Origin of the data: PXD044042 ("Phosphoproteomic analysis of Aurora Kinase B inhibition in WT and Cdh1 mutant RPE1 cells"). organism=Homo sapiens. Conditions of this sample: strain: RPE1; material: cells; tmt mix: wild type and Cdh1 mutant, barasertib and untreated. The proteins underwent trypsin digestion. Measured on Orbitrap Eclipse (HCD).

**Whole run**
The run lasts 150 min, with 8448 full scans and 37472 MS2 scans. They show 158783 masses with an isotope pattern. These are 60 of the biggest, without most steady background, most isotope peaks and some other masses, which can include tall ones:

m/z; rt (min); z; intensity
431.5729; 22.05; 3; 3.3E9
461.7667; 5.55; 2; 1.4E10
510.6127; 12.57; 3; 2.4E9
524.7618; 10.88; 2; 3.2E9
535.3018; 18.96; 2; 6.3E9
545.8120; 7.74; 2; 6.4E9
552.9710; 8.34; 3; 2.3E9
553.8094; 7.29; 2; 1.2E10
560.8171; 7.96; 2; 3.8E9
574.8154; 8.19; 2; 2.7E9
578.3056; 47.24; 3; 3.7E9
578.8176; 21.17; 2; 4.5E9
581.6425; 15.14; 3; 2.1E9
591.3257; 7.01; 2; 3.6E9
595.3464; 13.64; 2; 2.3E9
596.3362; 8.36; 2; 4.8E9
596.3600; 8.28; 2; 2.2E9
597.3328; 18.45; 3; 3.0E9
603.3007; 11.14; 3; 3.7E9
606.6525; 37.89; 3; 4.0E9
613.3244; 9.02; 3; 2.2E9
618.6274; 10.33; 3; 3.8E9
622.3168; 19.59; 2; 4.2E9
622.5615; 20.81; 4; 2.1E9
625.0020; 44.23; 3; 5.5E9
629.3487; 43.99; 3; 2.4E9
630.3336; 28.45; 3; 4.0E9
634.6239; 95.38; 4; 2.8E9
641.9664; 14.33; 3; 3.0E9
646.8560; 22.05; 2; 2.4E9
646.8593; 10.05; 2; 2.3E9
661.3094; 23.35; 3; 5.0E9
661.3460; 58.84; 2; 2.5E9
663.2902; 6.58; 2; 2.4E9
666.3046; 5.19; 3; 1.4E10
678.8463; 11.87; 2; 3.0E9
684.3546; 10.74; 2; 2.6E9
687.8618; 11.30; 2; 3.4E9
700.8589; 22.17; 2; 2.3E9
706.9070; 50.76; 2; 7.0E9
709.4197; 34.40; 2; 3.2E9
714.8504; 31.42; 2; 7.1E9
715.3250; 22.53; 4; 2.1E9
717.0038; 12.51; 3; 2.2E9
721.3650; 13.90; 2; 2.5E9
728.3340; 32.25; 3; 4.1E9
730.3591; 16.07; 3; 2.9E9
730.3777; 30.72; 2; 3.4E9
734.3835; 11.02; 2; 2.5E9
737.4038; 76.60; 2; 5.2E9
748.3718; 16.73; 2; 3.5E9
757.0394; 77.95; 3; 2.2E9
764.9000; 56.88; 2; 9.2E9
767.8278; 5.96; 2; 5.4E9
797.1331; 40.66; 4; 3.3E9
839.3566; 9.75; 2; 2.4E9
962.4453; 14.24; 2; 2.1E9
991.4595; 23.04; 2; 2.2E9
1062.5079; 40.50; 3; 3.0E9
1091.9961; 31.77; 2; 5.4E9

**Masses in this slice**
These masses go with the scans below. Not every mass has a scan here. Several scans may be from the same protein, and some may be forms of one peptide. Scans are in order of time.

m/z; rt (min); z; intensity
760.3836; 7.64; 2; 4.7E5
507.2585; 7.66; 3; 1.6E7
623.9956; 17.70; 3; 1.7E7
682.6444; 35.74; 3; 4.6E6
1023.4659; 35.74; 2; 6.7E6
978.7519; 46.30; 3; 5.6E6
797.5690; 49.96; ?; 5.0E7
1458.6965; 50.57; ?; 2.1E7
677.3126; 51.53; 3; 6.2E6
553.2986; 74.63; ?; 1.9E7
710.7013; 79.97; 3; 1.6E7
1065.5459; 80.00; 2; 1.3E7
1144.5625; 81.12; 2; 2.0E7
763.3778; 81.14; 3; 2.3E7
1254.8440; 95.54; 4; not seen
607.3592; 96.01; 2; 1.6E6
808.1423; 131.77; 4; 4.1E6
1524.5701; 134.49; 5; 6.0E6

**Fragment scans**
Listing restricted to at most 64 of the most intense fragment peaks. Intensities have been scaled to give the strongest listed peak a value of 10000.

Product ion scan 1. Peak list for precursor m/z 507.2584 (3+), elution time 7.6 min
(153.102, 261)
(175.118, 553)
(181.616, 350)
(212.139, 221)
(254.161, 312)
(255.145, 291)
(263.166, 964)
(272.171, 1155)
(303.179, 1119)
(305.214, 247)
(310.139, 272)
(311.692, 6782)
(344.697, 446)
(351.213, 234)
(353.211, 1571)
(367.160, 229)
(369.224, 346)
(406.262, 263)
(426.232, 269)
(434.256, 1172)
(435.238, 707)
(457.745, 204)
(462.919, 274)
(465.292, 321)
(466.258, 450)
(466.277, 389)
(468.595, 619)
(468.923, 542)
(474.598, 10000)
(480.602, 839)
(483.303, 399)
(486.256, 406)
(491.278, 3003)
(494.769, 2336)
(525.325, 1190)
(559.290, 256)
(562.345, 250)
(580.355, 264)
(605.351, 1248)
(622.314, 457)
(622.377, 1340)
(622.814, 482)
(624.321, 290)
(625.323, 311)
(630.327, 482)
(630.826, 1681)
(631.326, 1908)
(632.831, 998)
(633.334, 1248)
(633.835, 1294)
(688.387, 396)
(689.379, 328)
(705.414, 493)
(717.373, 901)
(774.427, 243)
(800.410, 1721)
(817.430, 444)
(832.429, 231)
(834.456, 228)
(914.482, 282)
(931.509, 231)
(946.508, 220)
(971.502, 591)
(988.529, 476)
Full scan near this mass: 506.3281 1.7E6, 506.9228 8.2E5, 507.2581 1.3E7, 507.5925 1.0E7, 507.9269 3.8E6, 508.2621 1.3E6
ID: [+304.2071]-EGPET[+79.9663]PPRPR 99%
Protein: GAS2-like protein 1 (GAS2L1, Q99501)
Ion assignments:
y1: 175.12
y2: 272.17
y4: 525.33
y4++: 263.17
y5: 622.38
y5++: 311.69
b1: 434.26
b2: 491.28
b4: 717.37
y2-H2O: 254.16
y2-NH3: 255.15
y5-NH3: 605.35
y5-NH3++: 303.18
y6-H3PO4: 705.41
y6-H3PO4++: 353.21
y7-H3PO4: 834.46
y8-H3PO4: 931.51
y8-H3PO4++: 466.26
y9-H3PO4: 988.53
y9-H3PO4++: 494.77
b5-H3PO4: 800.41
a1: 406.26
a4: 689.38
parent-H3PO4+++: 474.60
internal PPR: 351.21
whole tag: 305.21

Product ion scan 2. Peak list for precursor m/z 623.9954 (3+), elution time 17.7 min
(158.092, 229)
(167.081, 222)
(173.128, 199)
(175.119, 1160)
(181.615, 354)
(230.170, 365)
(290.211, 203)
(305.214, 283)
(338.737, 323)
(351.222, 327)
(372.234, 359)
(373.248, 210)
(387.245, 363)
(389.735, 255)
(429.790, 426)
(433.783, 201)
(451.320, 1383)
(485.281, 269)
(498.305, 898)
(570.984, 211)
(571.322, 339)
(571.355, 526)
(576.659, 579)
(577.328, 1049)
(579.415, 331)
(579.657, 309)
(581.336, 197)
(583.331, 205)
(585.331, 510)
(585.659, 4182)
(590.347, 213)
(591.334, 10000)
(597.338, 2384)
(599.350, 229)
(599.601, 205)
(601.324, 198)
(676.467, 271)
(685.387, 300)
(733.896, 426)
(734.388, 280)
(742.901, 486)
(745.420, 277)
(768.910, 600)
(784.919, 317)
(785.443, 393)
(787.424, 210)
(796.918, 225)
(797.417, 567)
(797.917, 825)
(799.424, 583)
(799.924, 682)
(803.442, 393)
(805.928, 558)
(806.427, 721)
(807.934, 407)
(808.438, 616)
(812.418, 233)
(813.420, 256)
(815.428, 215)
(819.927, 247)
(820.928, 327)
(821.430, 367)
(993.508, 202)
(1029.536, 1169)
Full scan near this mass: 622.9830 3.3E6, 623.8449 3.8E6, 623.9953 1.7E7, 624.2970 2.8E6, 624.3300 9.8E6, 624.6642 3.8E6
ID: [+304.2071]-RGS[+79.9663]RPEMTPVSLR 90%
Protein: GAS2-like protein 1 (GAS2L1, Q99501)
Ion assignments:
y1: 175.12
y5: 571.36
y7: 803.44
y9: 1029.54
y1-NH3: 158.09
y7-H2O: 785.44
b4-H3PO4++: 372.23
b6-H3PO4++: 485.28
b8-H3PO4++: 601.32
b11-H3PO4++: 742.90
parent-H3PO4+++: 591.33
whole tag: 305.21

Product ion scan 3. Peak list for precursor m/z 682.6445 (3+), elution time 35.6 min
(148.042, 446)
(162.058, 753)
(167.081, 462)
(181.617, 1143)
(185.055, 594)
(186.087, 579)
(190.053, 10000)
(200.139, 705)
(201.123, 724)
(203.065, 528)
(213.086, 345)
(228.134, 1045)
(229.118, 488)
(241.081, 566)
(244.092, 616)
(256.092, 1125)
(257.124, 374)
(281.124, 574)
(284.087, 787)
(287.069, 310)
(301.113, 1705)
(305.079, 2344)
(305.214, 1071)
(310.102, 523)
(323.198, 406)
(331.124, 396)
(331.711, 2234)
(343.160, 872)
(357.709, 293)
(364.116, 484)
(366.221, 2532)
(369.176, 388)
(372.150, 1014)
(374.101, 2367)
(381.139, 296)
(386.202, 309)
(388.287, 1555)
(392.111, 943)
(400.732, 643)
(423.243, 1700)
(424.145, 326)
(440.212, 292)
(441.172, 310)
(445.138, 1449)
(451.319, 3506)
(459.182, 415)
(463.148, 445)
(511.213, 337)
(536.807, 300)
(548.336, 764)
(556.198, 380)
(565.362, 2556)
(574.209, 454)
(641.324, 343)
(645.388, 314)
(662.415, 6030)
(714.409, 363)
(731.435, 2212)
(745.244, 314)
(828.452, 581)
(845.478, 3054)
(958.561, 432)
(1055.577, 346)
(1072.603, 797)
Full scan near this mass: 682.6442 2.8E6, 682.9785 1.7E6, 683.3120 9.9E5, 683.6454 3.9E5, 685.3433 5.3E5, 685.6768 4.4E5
ID: [+42.0106]-M[+15.9949]DSAGQDINLNS[+79.9663]PNK[+304.2071] 99%
Protein: Tumor protein D54 (TPD52L2, O43399)
Ion assignments:
y1: 451.32
y2: 565.36
y3: 662.42
y3++: 331.71
b1: 190.05
b2: 305.08
b3: 392.11
b4: 463.15
y2-NH3: 548.34
y3-NH3: 645.39
y3-NH3++: 323.20
y4-H3PO4: 731.44
y4-H3PO4++: 366.22
y5-H3PO4: 845.48
y5-H3PO4++: 423.24
y6-H3PO4: 958.56
y7-H3PO4: 1072.60
y7-H3PO4++: 536.81
b2-CH4SO: 241.08
b2-H2O: 287.07
b3-H2O: 374.10
b4-H2O: 445.14
b7-H2O: 745.24
a1: 162.06
a3: 364.12
internal DS-H2O: 185.06
internal GQ: 186.09
internal IN-CO: 200.14
internal DI-CO: 201.12
internal DS: 203.07
internal IN: 228.13
internal DI: 229.12
internal QD: 244.09
internal AGQ: 257.12
internal GQD: 301.11
internal DSAG: 331.12
internal DIN: 343.16
internal AGQD: 372.15
whole tag: 305.21

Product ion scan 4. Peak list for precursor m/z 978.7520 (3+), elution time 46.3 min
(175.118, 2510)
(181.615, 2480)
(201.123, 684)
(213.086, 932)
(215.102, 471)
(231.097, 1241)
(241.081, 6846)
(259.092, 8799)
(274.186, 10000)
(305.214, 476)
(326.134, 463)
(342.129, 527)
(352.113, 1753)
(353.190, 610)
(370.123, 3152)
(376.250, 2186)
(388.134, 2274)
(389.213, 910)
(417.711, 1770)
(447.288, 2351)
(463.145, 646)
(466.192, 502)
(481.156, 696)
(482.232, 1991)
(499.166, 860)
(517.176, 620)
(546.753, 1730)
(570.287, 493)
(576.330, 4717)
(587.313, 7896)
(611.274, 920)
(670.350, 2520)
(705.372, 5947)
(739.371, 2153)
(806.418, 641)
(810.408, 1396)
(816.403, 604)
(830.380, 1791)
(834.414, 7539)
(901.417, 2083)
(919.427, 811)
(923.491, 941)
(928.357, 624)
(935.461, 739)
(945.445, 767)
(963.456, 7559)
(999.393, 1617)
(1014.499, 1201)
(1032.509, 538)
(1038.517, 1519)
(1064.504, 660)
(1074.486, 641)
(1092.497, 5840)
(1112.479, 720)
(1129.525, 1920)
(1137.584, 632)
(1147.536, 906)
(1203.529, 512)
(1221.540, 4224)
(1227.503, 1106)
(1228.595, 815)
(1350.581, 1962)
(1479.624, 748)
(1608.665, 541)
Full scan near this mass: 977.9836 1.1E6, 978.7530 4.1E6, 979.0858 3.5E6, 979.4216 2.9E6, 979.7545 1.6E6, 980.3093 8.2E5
ID: [+304.2071]-AAEEEEEEEEEVDLAC[+57.0215]T[+79.9663]PTDVR 99%
Protein: G1/S-specific cyclin-D1 (CCND1, P24385)
Ion assignments:
y1: 175.12
y2: 274.19
y3: 389.21
y5: 587.31
y7: 928.36
y8: 999.39
y9: 1112.48
y10: 1227.50
b1: 376.25
b2: 447.29
b3: 576.33
b4: 705.37
b5: 834.41
b6: 963.46
b7: 1092.50
b8: 1221.54
b9: 1350.58
b10: 1479.62
b11: 1608.67
y5-NH3: 570.29
y6-H3PO4: 670.35
y7-H3PO4: 830.38
y8-H3PO4: 901.42
y9-H3PO4: 1014.50
y10-H3PO4: 1129.53
y11-H3PO4: 1228.60
b5-H2O: 816.40
b6-H2O: 945.45
b7-H2O: 1074.49
b8-H2O: 1203.53
a5: 806.42
a6: 935.46
a7: 1064.50
internal VD: 215.10
internal EE-CO: 231.10
internal EE-H2O: 241.08
internal EE: 259.09
internal EEE-H2O: 370.12
internal EEE: 388.13
internal EEEE: 517.18
whole tag: 305.21

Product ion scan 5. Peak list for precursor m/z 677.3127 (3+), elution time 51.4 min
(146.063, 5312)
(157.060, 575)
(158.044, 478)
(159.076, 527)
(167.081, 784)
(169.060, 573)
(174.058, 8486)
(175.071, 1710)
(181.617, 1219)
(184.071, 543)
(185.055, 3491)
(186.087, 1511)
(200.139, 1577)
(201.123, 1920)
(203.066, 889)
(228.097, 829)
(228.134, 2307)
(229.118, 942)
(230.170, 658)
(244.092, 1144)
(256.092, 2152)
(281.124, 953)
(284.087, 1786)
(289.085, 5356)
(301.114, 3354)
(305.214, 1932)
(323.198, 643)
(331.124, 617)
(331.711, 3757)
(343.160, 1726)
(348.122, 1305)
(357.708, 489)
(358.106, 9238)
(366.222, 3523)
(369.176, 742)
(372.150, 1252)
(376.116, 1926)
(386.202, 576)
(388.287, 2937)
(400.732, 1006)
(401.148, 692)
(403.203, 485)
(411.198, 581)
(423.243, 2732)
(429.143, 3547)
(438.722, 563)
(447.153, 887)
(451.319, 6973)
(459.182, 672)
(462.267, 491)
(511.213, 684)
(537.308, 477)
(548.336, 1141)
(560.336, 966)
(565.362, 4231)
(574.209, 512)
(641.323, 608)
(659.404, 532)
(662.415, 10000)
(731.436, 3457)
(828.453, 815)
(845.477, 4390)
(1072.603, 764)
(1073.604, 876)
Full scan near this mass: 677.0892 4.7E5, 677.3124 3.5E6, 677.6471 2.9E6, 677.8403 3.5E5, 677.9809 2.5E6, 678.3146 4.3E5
Compared with scan 3, this peptide measures about 16.00 Da lighter. Shared peaks include that scan's y1, y2, y3 and y3++. Shifted by that mass: scan 3's b1 to 174.06, b2 to 289.09, b3 to 376.12, b4 to 447.15.
ID: [+42.0106]-MDSAGQDINLNS[+79.9663]PNK[+304.2071] 99%
Protein: Tumor protein D54 (TPD52L2, O43399)
Ion assignments:
y1: 451.32
y2: 565.36
y3: 662.42
y3++: 331.71
b1: 174.06
b2: 289.09
b3: 376.12
b4: 447.15
y2-NH3: 548.34
y3-NH3++: 323.20
y4-H3PO4: 731.44
y4-H3PO4++: 366.22
y5-H3PO4: 845.48
y5-H3PO4++: 423.24
y7-H3PO4: 1072.60
b3-H2O: 358.11
b4-H2O: 429.14
a1: 146.06
a3: 348.12
internal SA: 159.08
internal DS-CO: 175.07
internal DS-H2O: 185.06
internal GQ: 186.09
internal IN-CO: 200.14
internal DI-CO: 201.12
internal DS: 203.07
internal IN: 228.13
internal DI: 229.12
internal QD: 244.09
internal GQD: 301.11
internal DSAG: 331.12
internal DIN: 343.16
internal AGQD: 372.15
whole tag: 305.21
y7-H3PO4 isotope: 1073.60

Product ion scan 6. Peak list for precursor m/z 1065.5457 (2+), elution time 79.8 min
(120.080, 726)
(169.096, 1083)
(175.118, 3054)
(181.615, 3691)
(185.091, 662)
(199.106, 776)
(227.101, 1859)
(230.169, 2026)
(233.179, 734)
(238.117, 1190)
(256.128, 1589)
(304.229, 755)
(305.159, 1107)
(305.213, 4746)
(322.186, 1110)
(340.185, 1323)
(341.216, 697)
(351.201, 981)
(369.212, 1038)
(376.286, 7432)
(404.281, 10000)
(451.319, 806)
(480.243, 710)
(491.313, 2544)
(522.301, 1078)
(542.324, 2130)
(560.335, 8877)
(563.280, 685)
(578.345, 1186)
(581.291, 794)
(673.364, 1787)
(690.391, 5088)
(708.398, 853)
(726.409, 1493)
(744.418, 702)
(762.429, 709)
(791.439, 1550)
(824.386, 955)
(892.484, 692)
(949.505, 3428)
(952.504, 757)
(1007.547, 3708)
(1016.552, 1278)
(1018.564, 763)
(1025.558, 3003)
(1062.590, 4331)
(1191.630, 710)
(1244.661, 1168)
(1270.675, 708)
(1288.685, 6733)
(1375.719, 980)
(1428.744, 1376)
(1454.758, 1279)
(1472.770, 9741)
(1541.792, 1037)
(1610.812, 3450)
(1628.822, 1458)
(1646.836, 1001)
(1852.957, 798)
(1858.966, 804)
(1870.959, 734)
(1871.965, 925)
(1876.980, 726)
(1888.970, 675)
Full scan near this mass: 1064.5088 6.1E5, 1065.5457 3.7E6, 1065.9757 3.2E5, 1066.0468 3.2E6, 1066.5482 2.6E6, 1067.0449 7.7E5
ID: [+304.2071]-VSS[+79.9663]PSPELGTTPASIFR 95%
Protein: GAS2-like protein 1 (GAS2L1, Q99501)
Ion assignments:
y1: 175.12
y2: 322.19
y4: 522.30
y6: 690.39
y7: 791.44
y8: 892.48
y9: 949.51
y10: 1062.59
y11: 1191.63
y12: 1288.69
y13: 1375.72
y14: 1472.77
b1: 404.28
b2: 491.31
y2-NH3: 305.16
y6-NH3: 673.36
y12-H2O: 1270.68
y14-H2O: 1454.76
y15-H3PO4: 1541.79
y16-H3PO4: 1628.82
b3-H3PO4: 560.34
b5-H3PO4: 744.42
b5-H2O: 824.39
a1: 376.29
parent-H3PO4++: 1016.55
internal PA: 169.10
internal PS: 185.09
internal TP: 199.11
internal PE: 227.10
internal PAS-H2O: 238.12
internal PAS: 256.13
internal PEL: 340.19
internal PASI: 369.21
internal PSPELG: 581.29
immonium F: 120.08
whole tag: 305.21

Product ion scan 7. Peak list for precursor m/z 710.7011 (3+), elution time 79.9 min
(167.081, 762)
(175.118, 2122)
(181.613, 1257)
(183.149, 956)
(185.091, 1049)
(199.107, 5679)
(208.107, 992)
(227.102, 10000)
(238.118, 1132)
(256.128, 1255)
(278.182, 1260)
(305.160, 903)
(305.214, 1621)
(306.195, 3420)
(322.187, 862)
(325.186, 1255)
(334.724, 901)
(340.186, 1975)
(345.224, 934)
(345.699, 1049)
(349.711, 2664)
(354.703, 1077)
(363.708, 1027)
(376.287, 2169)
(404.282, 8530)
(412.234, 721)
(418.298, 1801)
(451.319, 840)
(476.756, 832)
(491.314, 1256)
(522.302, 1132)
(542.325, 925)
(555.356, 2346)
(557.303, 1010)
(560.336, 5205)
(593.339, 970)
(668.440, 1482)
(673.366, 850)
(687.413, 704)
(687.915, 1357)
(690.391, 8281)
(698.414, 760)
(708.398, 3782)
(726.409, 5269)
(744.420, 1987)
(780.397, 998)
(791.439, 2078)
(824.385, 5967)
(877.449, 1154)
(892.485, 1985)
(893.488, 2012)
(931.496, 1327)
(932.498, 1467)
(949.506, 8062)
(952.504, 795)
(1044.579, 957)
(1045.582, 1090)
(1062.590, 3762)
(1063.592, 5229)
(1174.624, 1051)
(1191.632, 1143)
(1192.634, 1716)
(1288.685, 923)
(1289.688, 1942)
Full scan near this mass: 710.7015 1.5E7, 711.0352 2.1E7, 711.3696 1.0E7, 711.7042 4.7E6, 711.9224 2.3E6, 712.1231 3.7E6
Same neutral mass as scan 6, in a different charge state and at about the same time. Shared peaks include that scan's y4, y6, y7, y8, y9, y10, y11 and y12.
ID: [+304.2071]-VSS[+79.9663]PSPELGTTPASIFR 95%
Protein: GAS2-like protein 1 (GAS2L1, Q99501)
Ion assignments:
y1: 175.12
y2: 322.19
y4: 522.30
y5: 593.34
y6: 690.39
y6++: 345.70
y7: 791.44
y8: 892.49
y9: 949.51
y10: 1062.59
y11: 1191.63
y12: 1288.69
b1: 404.28
b2: 491.31
y2-NH3: 305.16
y6-NH3: 673.37
y9-H2O: 931.50
y10-H2O: 1044.58
b3-H3PO4: 560.34
b5-H3PO4: 744.42
b5-H2O: 824.39
a1: 376.29
internal PS-H2O: 167.08
internal PS: 185.09
internal TP: 199.11
internal PE: 227.10
internal PAS-H2O: 238.12
internal PAS: 256.13
internal PEL: 340.19
whole tag: 305.21
y8 isotope: 893.49
y9-H2O isotope: 932.50
y10-H2O isotope: 1045.58

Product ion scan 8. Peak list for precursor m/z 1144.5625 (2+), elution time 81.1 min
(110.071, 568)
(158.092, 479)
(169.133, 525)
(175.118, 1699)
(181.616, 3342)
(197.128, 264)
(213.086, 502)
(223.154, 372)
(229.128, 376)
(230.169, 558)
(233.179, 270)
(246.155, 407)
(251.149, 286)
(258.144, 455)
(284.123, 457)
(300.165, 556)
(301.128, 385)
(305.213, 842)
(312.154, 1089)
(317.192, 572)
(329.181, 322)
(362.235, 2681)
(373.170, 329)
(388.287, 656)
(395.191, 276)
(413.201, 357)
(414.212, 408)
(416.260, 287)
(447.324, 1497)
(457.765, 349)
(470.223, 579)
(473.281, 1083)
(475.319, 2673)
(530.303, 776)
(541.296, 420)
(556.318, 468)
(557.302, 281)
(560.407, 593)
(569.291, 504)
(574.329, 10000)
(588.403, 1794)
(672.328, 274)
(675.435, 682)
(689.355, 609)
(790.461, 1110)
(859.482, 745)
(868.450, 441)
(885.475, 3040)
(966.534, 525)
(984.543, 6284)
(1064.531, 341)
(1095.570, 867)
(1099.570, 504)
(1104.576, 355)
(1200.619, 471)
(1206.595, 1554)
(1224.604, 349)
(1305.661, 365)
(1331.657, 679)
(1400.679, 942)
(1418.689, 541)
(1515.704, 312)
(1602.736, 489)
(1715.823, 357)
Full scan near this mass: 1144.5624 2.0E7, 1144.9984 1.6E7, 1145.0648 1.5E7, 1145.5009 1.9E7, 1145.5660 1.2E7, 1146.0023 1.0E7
ID: [+304.2071]-GLLSDS[+79.9663]MTDVPVDTGVAAR 99%
Protein: Tumor protein D54 (TPD52L2, O43399)
Ion assignments:
y1: 175.12
y2: 246.16
y3: 317.19
y4: 416.26
y5: 473.28
y6: 574.33
y7: 689.36
y9: 885.48
y10: 984.54
y11: 1099.57
y12: 1200.62
y13: 1331.66
b1: 362.24
b2: 475.32
b3: 588.40
b4: 675.44
b5: 790.46
y1-NH3: 158.09
y2-NH3: 229.13
y3-NH3: 300.17
y6-H2O: 556.32
y6-NH3: 557.30
y7-NH3: 672.33
y9-NH3: 868.45
y10-H2O: 966.53
y14-H3PO4: 1400.68
y15-H3PO4: 1515.70
y16-H3PO4: 1602.74
y17-H3PO4: 1715.82
b6-H3PO4: 859.48
b9-H3PO4: 1206.60
b10-H3PO4: 1305.66
a2: 447.32
a3: 560.41
parent-H3PO4++: 1095.57
internal VP-CO: 169.13
internal VP: 197.13
internal TGV: 258.14
internal DVP: 312.15
internal TGVA: 329.18
internal VDTG: 373.17
internal TDVP: 413.20
internal PVDTG: 470.22
internal PVDTGV: 569.29
whole tag: 305.21

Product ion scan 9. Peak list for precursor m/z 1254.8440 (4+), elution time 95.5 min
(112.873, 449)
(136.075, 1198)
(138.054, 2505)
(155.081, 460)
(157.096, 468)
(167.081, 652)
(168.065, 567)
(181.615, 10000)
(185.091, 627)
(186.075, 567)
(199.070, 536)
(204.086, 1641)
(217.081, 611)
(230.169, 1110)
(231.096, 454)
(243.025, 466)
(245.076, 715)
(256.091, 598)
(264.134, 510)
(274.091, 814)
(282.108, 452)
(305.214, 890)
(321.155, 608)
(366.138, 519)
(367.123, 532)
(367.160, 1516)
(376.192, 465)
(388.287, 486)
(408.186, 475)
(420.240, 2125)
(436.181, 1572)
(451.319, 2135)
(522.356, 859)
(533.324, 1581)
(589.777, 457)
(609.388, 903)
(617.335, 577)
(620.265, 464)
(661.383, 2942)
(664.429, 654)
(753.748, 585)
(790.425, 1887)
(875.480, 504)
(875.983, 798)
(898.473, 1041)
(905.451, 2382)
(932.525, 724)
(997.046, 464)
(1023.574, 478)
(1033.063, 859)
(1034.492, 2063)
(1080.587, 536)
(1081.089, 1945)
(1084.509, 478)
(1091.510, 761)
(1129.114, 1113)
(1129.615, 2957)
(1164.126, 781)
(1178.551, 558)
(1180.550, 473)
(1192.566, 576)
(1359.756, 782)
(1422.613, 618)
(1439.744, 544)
ID: [+304.2071]-DLQEDEGSEDASLYGEPS[+79.9663]PGPDSPPAELAYRPPLWEQSAK[+304.2071] 40%; alternatively [+304.2071]-DLQEDEGSEDASLYGEPSPGPDS[+79.9663]PPAELAYRPPLWEQSAK[+304.2071] 35%; alternatively [+304.2071]-DLQEDEGSEDAS[+79.9663]LYGEPSPGPDSPPAELAYRPPLWEQSAK[+304.2071] 10%
Protein: Spermatogenesis-associated protein 2-like protein (SPATA2L, Q8IUW3)
Ion assignments (best match):
y1: 451.32
y2: 522.36
y3: 609.39
y9: 1359.76
y12++: 875.48
y16++: 1080.59
y17++: 1129.11
b1: 420.24
b2: 533.32
b3: 661.38
b4: 790.43
b5: 905.45
b6: 1034.49
b7: 1091.51
b8: 1178.55
b10: 1422.61
y18-NH3++: 1164.13
internal PGPD: 367.16
immonium Y: 136.08
whole tag: 305.21
y12++ isotope: 875.98
y17++ isotope: 1129.62

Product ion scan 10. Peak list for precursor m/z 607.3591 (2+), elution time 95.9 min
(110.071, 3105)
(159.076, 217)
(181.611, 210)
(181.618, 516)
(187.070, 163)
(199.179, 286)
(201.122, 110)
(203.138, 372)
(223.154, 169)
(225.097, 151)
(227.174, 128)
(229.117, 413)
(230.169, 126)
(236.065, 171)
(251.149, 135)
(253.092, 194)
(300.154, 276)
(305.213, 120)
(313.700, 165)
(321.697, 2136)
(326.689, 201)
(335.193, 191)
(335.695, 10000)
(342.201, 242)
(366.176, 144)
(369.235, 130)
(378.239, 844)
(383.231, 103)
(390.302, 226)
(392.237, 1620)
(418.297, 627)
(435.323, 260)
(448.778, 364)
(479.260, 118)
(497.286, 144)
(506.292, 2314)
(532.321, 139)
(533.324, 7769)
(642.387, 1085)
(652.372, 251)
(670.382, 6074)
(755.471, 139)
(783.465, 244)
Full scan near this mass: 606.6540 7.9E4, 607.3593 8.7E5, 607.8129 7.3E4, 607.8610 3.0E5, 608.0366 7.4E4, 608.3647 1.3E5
ID: [+304.2071]-IDHILDAL 99%
Protein: Dolichyl-diphosphooligosaccharide--protein glycosyltransferase subunit 1 (RPN1, P04843)
Ion assignments:
y2: 203.14
b1: 418.30
b2: 533.32
b3: 670.38
b4: 783.47
b4++: 392.24
b5++: 448.78
b6++: 506.29
y3-H2O: 300.15
b3-H2O: 652.37
b4-H2O++: 383.23
b6-H2O++: 497.29
a1: 390.30
a3: 642.39
a4: 755.47
internal DA-CO: 159.08
internal DA: 187.07
internal IL-CO: 199.18
internal LD-CO: 201.12
internal HI-CO: 223.15
internal DH-CO: 225.10
internal IL: 227.17
internal LD: 229.12
internal HI: 251.15
internal DH: 253.09
internal ILD: 342.20
internal DHI: 366.18
internal DHIL: 479.26
immonium H: 110.07
whole tag: 305.21

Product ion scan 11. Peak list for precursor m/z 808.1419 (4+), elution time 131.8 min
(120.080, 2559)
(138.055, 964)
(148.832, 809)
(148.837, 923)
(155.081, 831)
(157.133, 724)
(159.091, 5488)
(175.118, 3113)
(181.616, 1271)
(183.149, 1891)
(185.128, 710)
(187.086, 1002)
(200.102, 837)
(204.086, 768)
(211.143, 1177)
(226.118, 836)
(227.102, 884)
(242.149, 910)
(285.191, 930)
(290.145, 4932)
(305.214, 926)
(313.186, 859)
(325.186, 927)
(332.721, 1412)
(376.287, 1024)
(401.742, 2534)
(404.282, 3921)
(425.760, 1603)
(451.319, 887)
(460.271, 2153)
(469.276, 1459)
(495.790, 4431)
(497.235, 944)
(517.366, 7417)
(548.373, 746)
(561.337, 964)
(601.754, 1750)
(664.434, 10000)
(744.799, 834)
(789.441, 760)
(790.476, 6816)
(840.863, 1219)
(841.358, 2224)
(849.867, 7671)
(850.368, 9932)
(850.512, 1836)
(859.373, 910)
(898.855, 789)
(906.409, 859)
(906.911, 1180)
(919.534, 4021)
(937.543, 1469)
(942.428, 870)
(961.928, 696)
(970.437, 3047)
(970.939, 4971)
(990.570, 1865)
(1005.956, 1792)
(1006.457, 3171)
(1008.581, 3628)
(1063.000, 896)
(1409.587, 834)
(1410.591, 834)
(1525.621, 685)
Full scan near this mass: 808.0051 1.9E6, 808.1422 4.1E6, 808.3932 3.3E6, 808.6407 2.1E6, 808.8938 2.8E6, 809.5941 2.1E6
ID: [+304.2071]-VIFWSALAGAIPLNGDS[+79.9663]EEEANRDDR 99%
Protein: Large subunit GTPase 1 homolog (LSG1, Q9H089)
Ion assignments:
y1: 175.12
y2: 290.15
y15++: 898.86
b1: 404.28
b2: 517.37
b3: 664.43
b4: 850.51
b5: 937.54
b6: 1008.58
y10-H3PO4++: 601.75
y13-H3PO4++: 744.80
y15-H3PO4++: 849.87
y16-H3PO4++: 906.41
y18-H3PO4++: 970.44
y19-H3PO4++: 1005.96
b5-H2O: 919.53
b6-H2O: 990.57
a1: 376.29
internal AL-CO: 157.13
internal IP-CO: 183.15
internal AL: 185.13
internal AGA: 200.10
internal IP: 211.14
internal LAG: 242.15
internal ALAG: 313.19
internal PLN: 325.19
internal PLNGD: 497.24
immonium F: 120.08
immonium W: 159.09
whole tag: 305.21
y15-H3PO4++ isotope: 850.37
y16-H3PO4++ isotope: 906.91
y18-H3PO4++ isotope: 970.94
y19-H3PO4++ isotope: 1006.46

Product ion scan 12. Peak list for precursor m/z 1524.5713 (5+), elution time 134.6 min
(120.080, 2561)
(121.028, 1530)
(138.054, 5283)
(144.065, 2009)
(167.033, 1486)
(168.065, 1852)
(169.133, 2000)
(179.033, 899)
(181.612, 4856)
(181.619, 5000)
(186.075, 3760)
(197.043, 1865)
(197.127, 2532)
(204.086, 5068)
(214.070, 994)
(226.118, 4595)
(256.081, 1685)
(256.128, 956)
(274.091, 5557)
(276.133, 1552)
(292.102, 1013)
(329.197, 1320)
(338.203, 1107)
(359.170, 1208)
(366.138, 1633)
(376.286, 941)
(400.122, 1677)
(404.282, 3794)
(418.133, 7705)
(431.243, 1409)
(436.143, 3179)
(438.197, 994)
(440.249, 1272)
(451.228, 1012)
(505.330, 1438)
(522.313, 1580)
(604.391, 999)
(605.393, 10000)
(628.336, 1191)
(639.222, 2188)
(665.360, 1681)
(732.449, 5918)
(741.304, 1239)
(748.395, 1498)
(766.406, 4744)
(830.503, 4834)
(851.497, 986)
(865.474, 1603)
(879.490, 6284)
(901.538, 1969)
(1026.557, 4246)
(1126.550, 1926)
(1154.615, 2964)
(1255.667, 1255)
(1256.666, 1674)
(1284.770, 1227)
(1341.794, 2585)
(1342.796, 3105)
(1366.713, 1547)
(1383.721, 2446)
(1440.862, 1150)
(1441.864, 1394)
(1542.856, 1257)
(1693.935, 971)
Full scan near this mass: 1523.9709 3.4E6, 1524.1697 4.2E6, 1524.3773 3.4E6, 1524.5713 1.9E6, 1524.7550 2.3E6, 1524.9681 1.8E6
ID: unknown

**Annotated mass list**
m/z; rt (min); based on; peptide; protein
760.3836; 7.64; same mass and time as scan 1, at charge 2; [+304.2071]-EGPET[+79.9663]PPRPR; GAS2L1
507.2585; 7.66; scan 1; [+304.2071]-EGPET[+79.9663]PPRPR; GAS2L1
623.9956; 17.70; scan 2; [+304.2071]-RGS[+79.9663]RPEMTPVSLR; GAS2L1
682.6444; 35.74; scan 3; [+42.0106]-M[+15.9949]DSAGQDINLNS[+79.9663]PNK[+304.2071]; TPD52L2
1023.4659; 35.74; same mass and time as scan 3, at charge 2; [+42.0106]-M[+15.9949]DSAGQDINLNS[+79.9663]PNK[+304.2071]; TPD52L2
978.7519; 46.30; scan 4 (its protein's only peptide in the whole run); [+304.2071]-AAEEEEEEEEEVDLAC[+57.0215]T[+79.9663]PTDVR; CCND1 (rests on one peptide)
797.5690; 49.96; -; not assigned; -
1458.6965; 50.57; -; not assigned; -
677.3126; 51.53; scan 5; [+42.0106]-MDSAGQDINLNS[+79.9663]PNK[+304.2071]; TPD52L2
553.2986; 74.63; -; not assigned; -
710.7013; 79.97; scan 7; [+304.2071]-VSS[+79.9663]PSPELGTTPASIFR; GAS2L1
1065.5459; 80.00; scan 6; [+304.2071]-VSS[+79.9663]PSPELGTTPASIFR; GAS2L1
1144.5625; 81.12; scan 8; [+304.2071]-GLLSDS[+79.9663]MTDVPVDTGVAAR; TPD52L2
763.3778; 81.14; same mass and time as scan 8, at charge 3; [+304.2071]-GLLSDS[+79.9663]MTDVPVDTGVAAR; TPD52L2
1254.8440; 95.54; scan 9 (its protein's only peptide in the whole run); [+304.2071]-DLQEDEGSEDASLYGEPS[+79.9663]PGPDSPPAELAYRPPLWEQSAK[+304.2071] (site uncertain); SPATA2L (rests on one peptide)
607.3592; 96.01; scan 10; [+304.2071]-IDHILDAL; RPN1
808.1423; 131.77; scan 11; [+304.2071]-VIFWSALAGAIPLNGDS[+79.9663]EEEANRDDR; LSG1
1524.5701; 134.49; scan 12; not assigned; -

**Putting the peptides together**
- Scans 1, 2, 6 and 7: 3 peptides of GAS2-like protein 1 (GAS2L1, Q99501). These scans cover residues 314-326, 330-339 and 488-504 of its 681 residues.
- Scans 3, 5 and 8: 2 peptides of Tumor protein D54 (TPD52L2, O43399). These scans cover residues 1-34 of its 206 residues.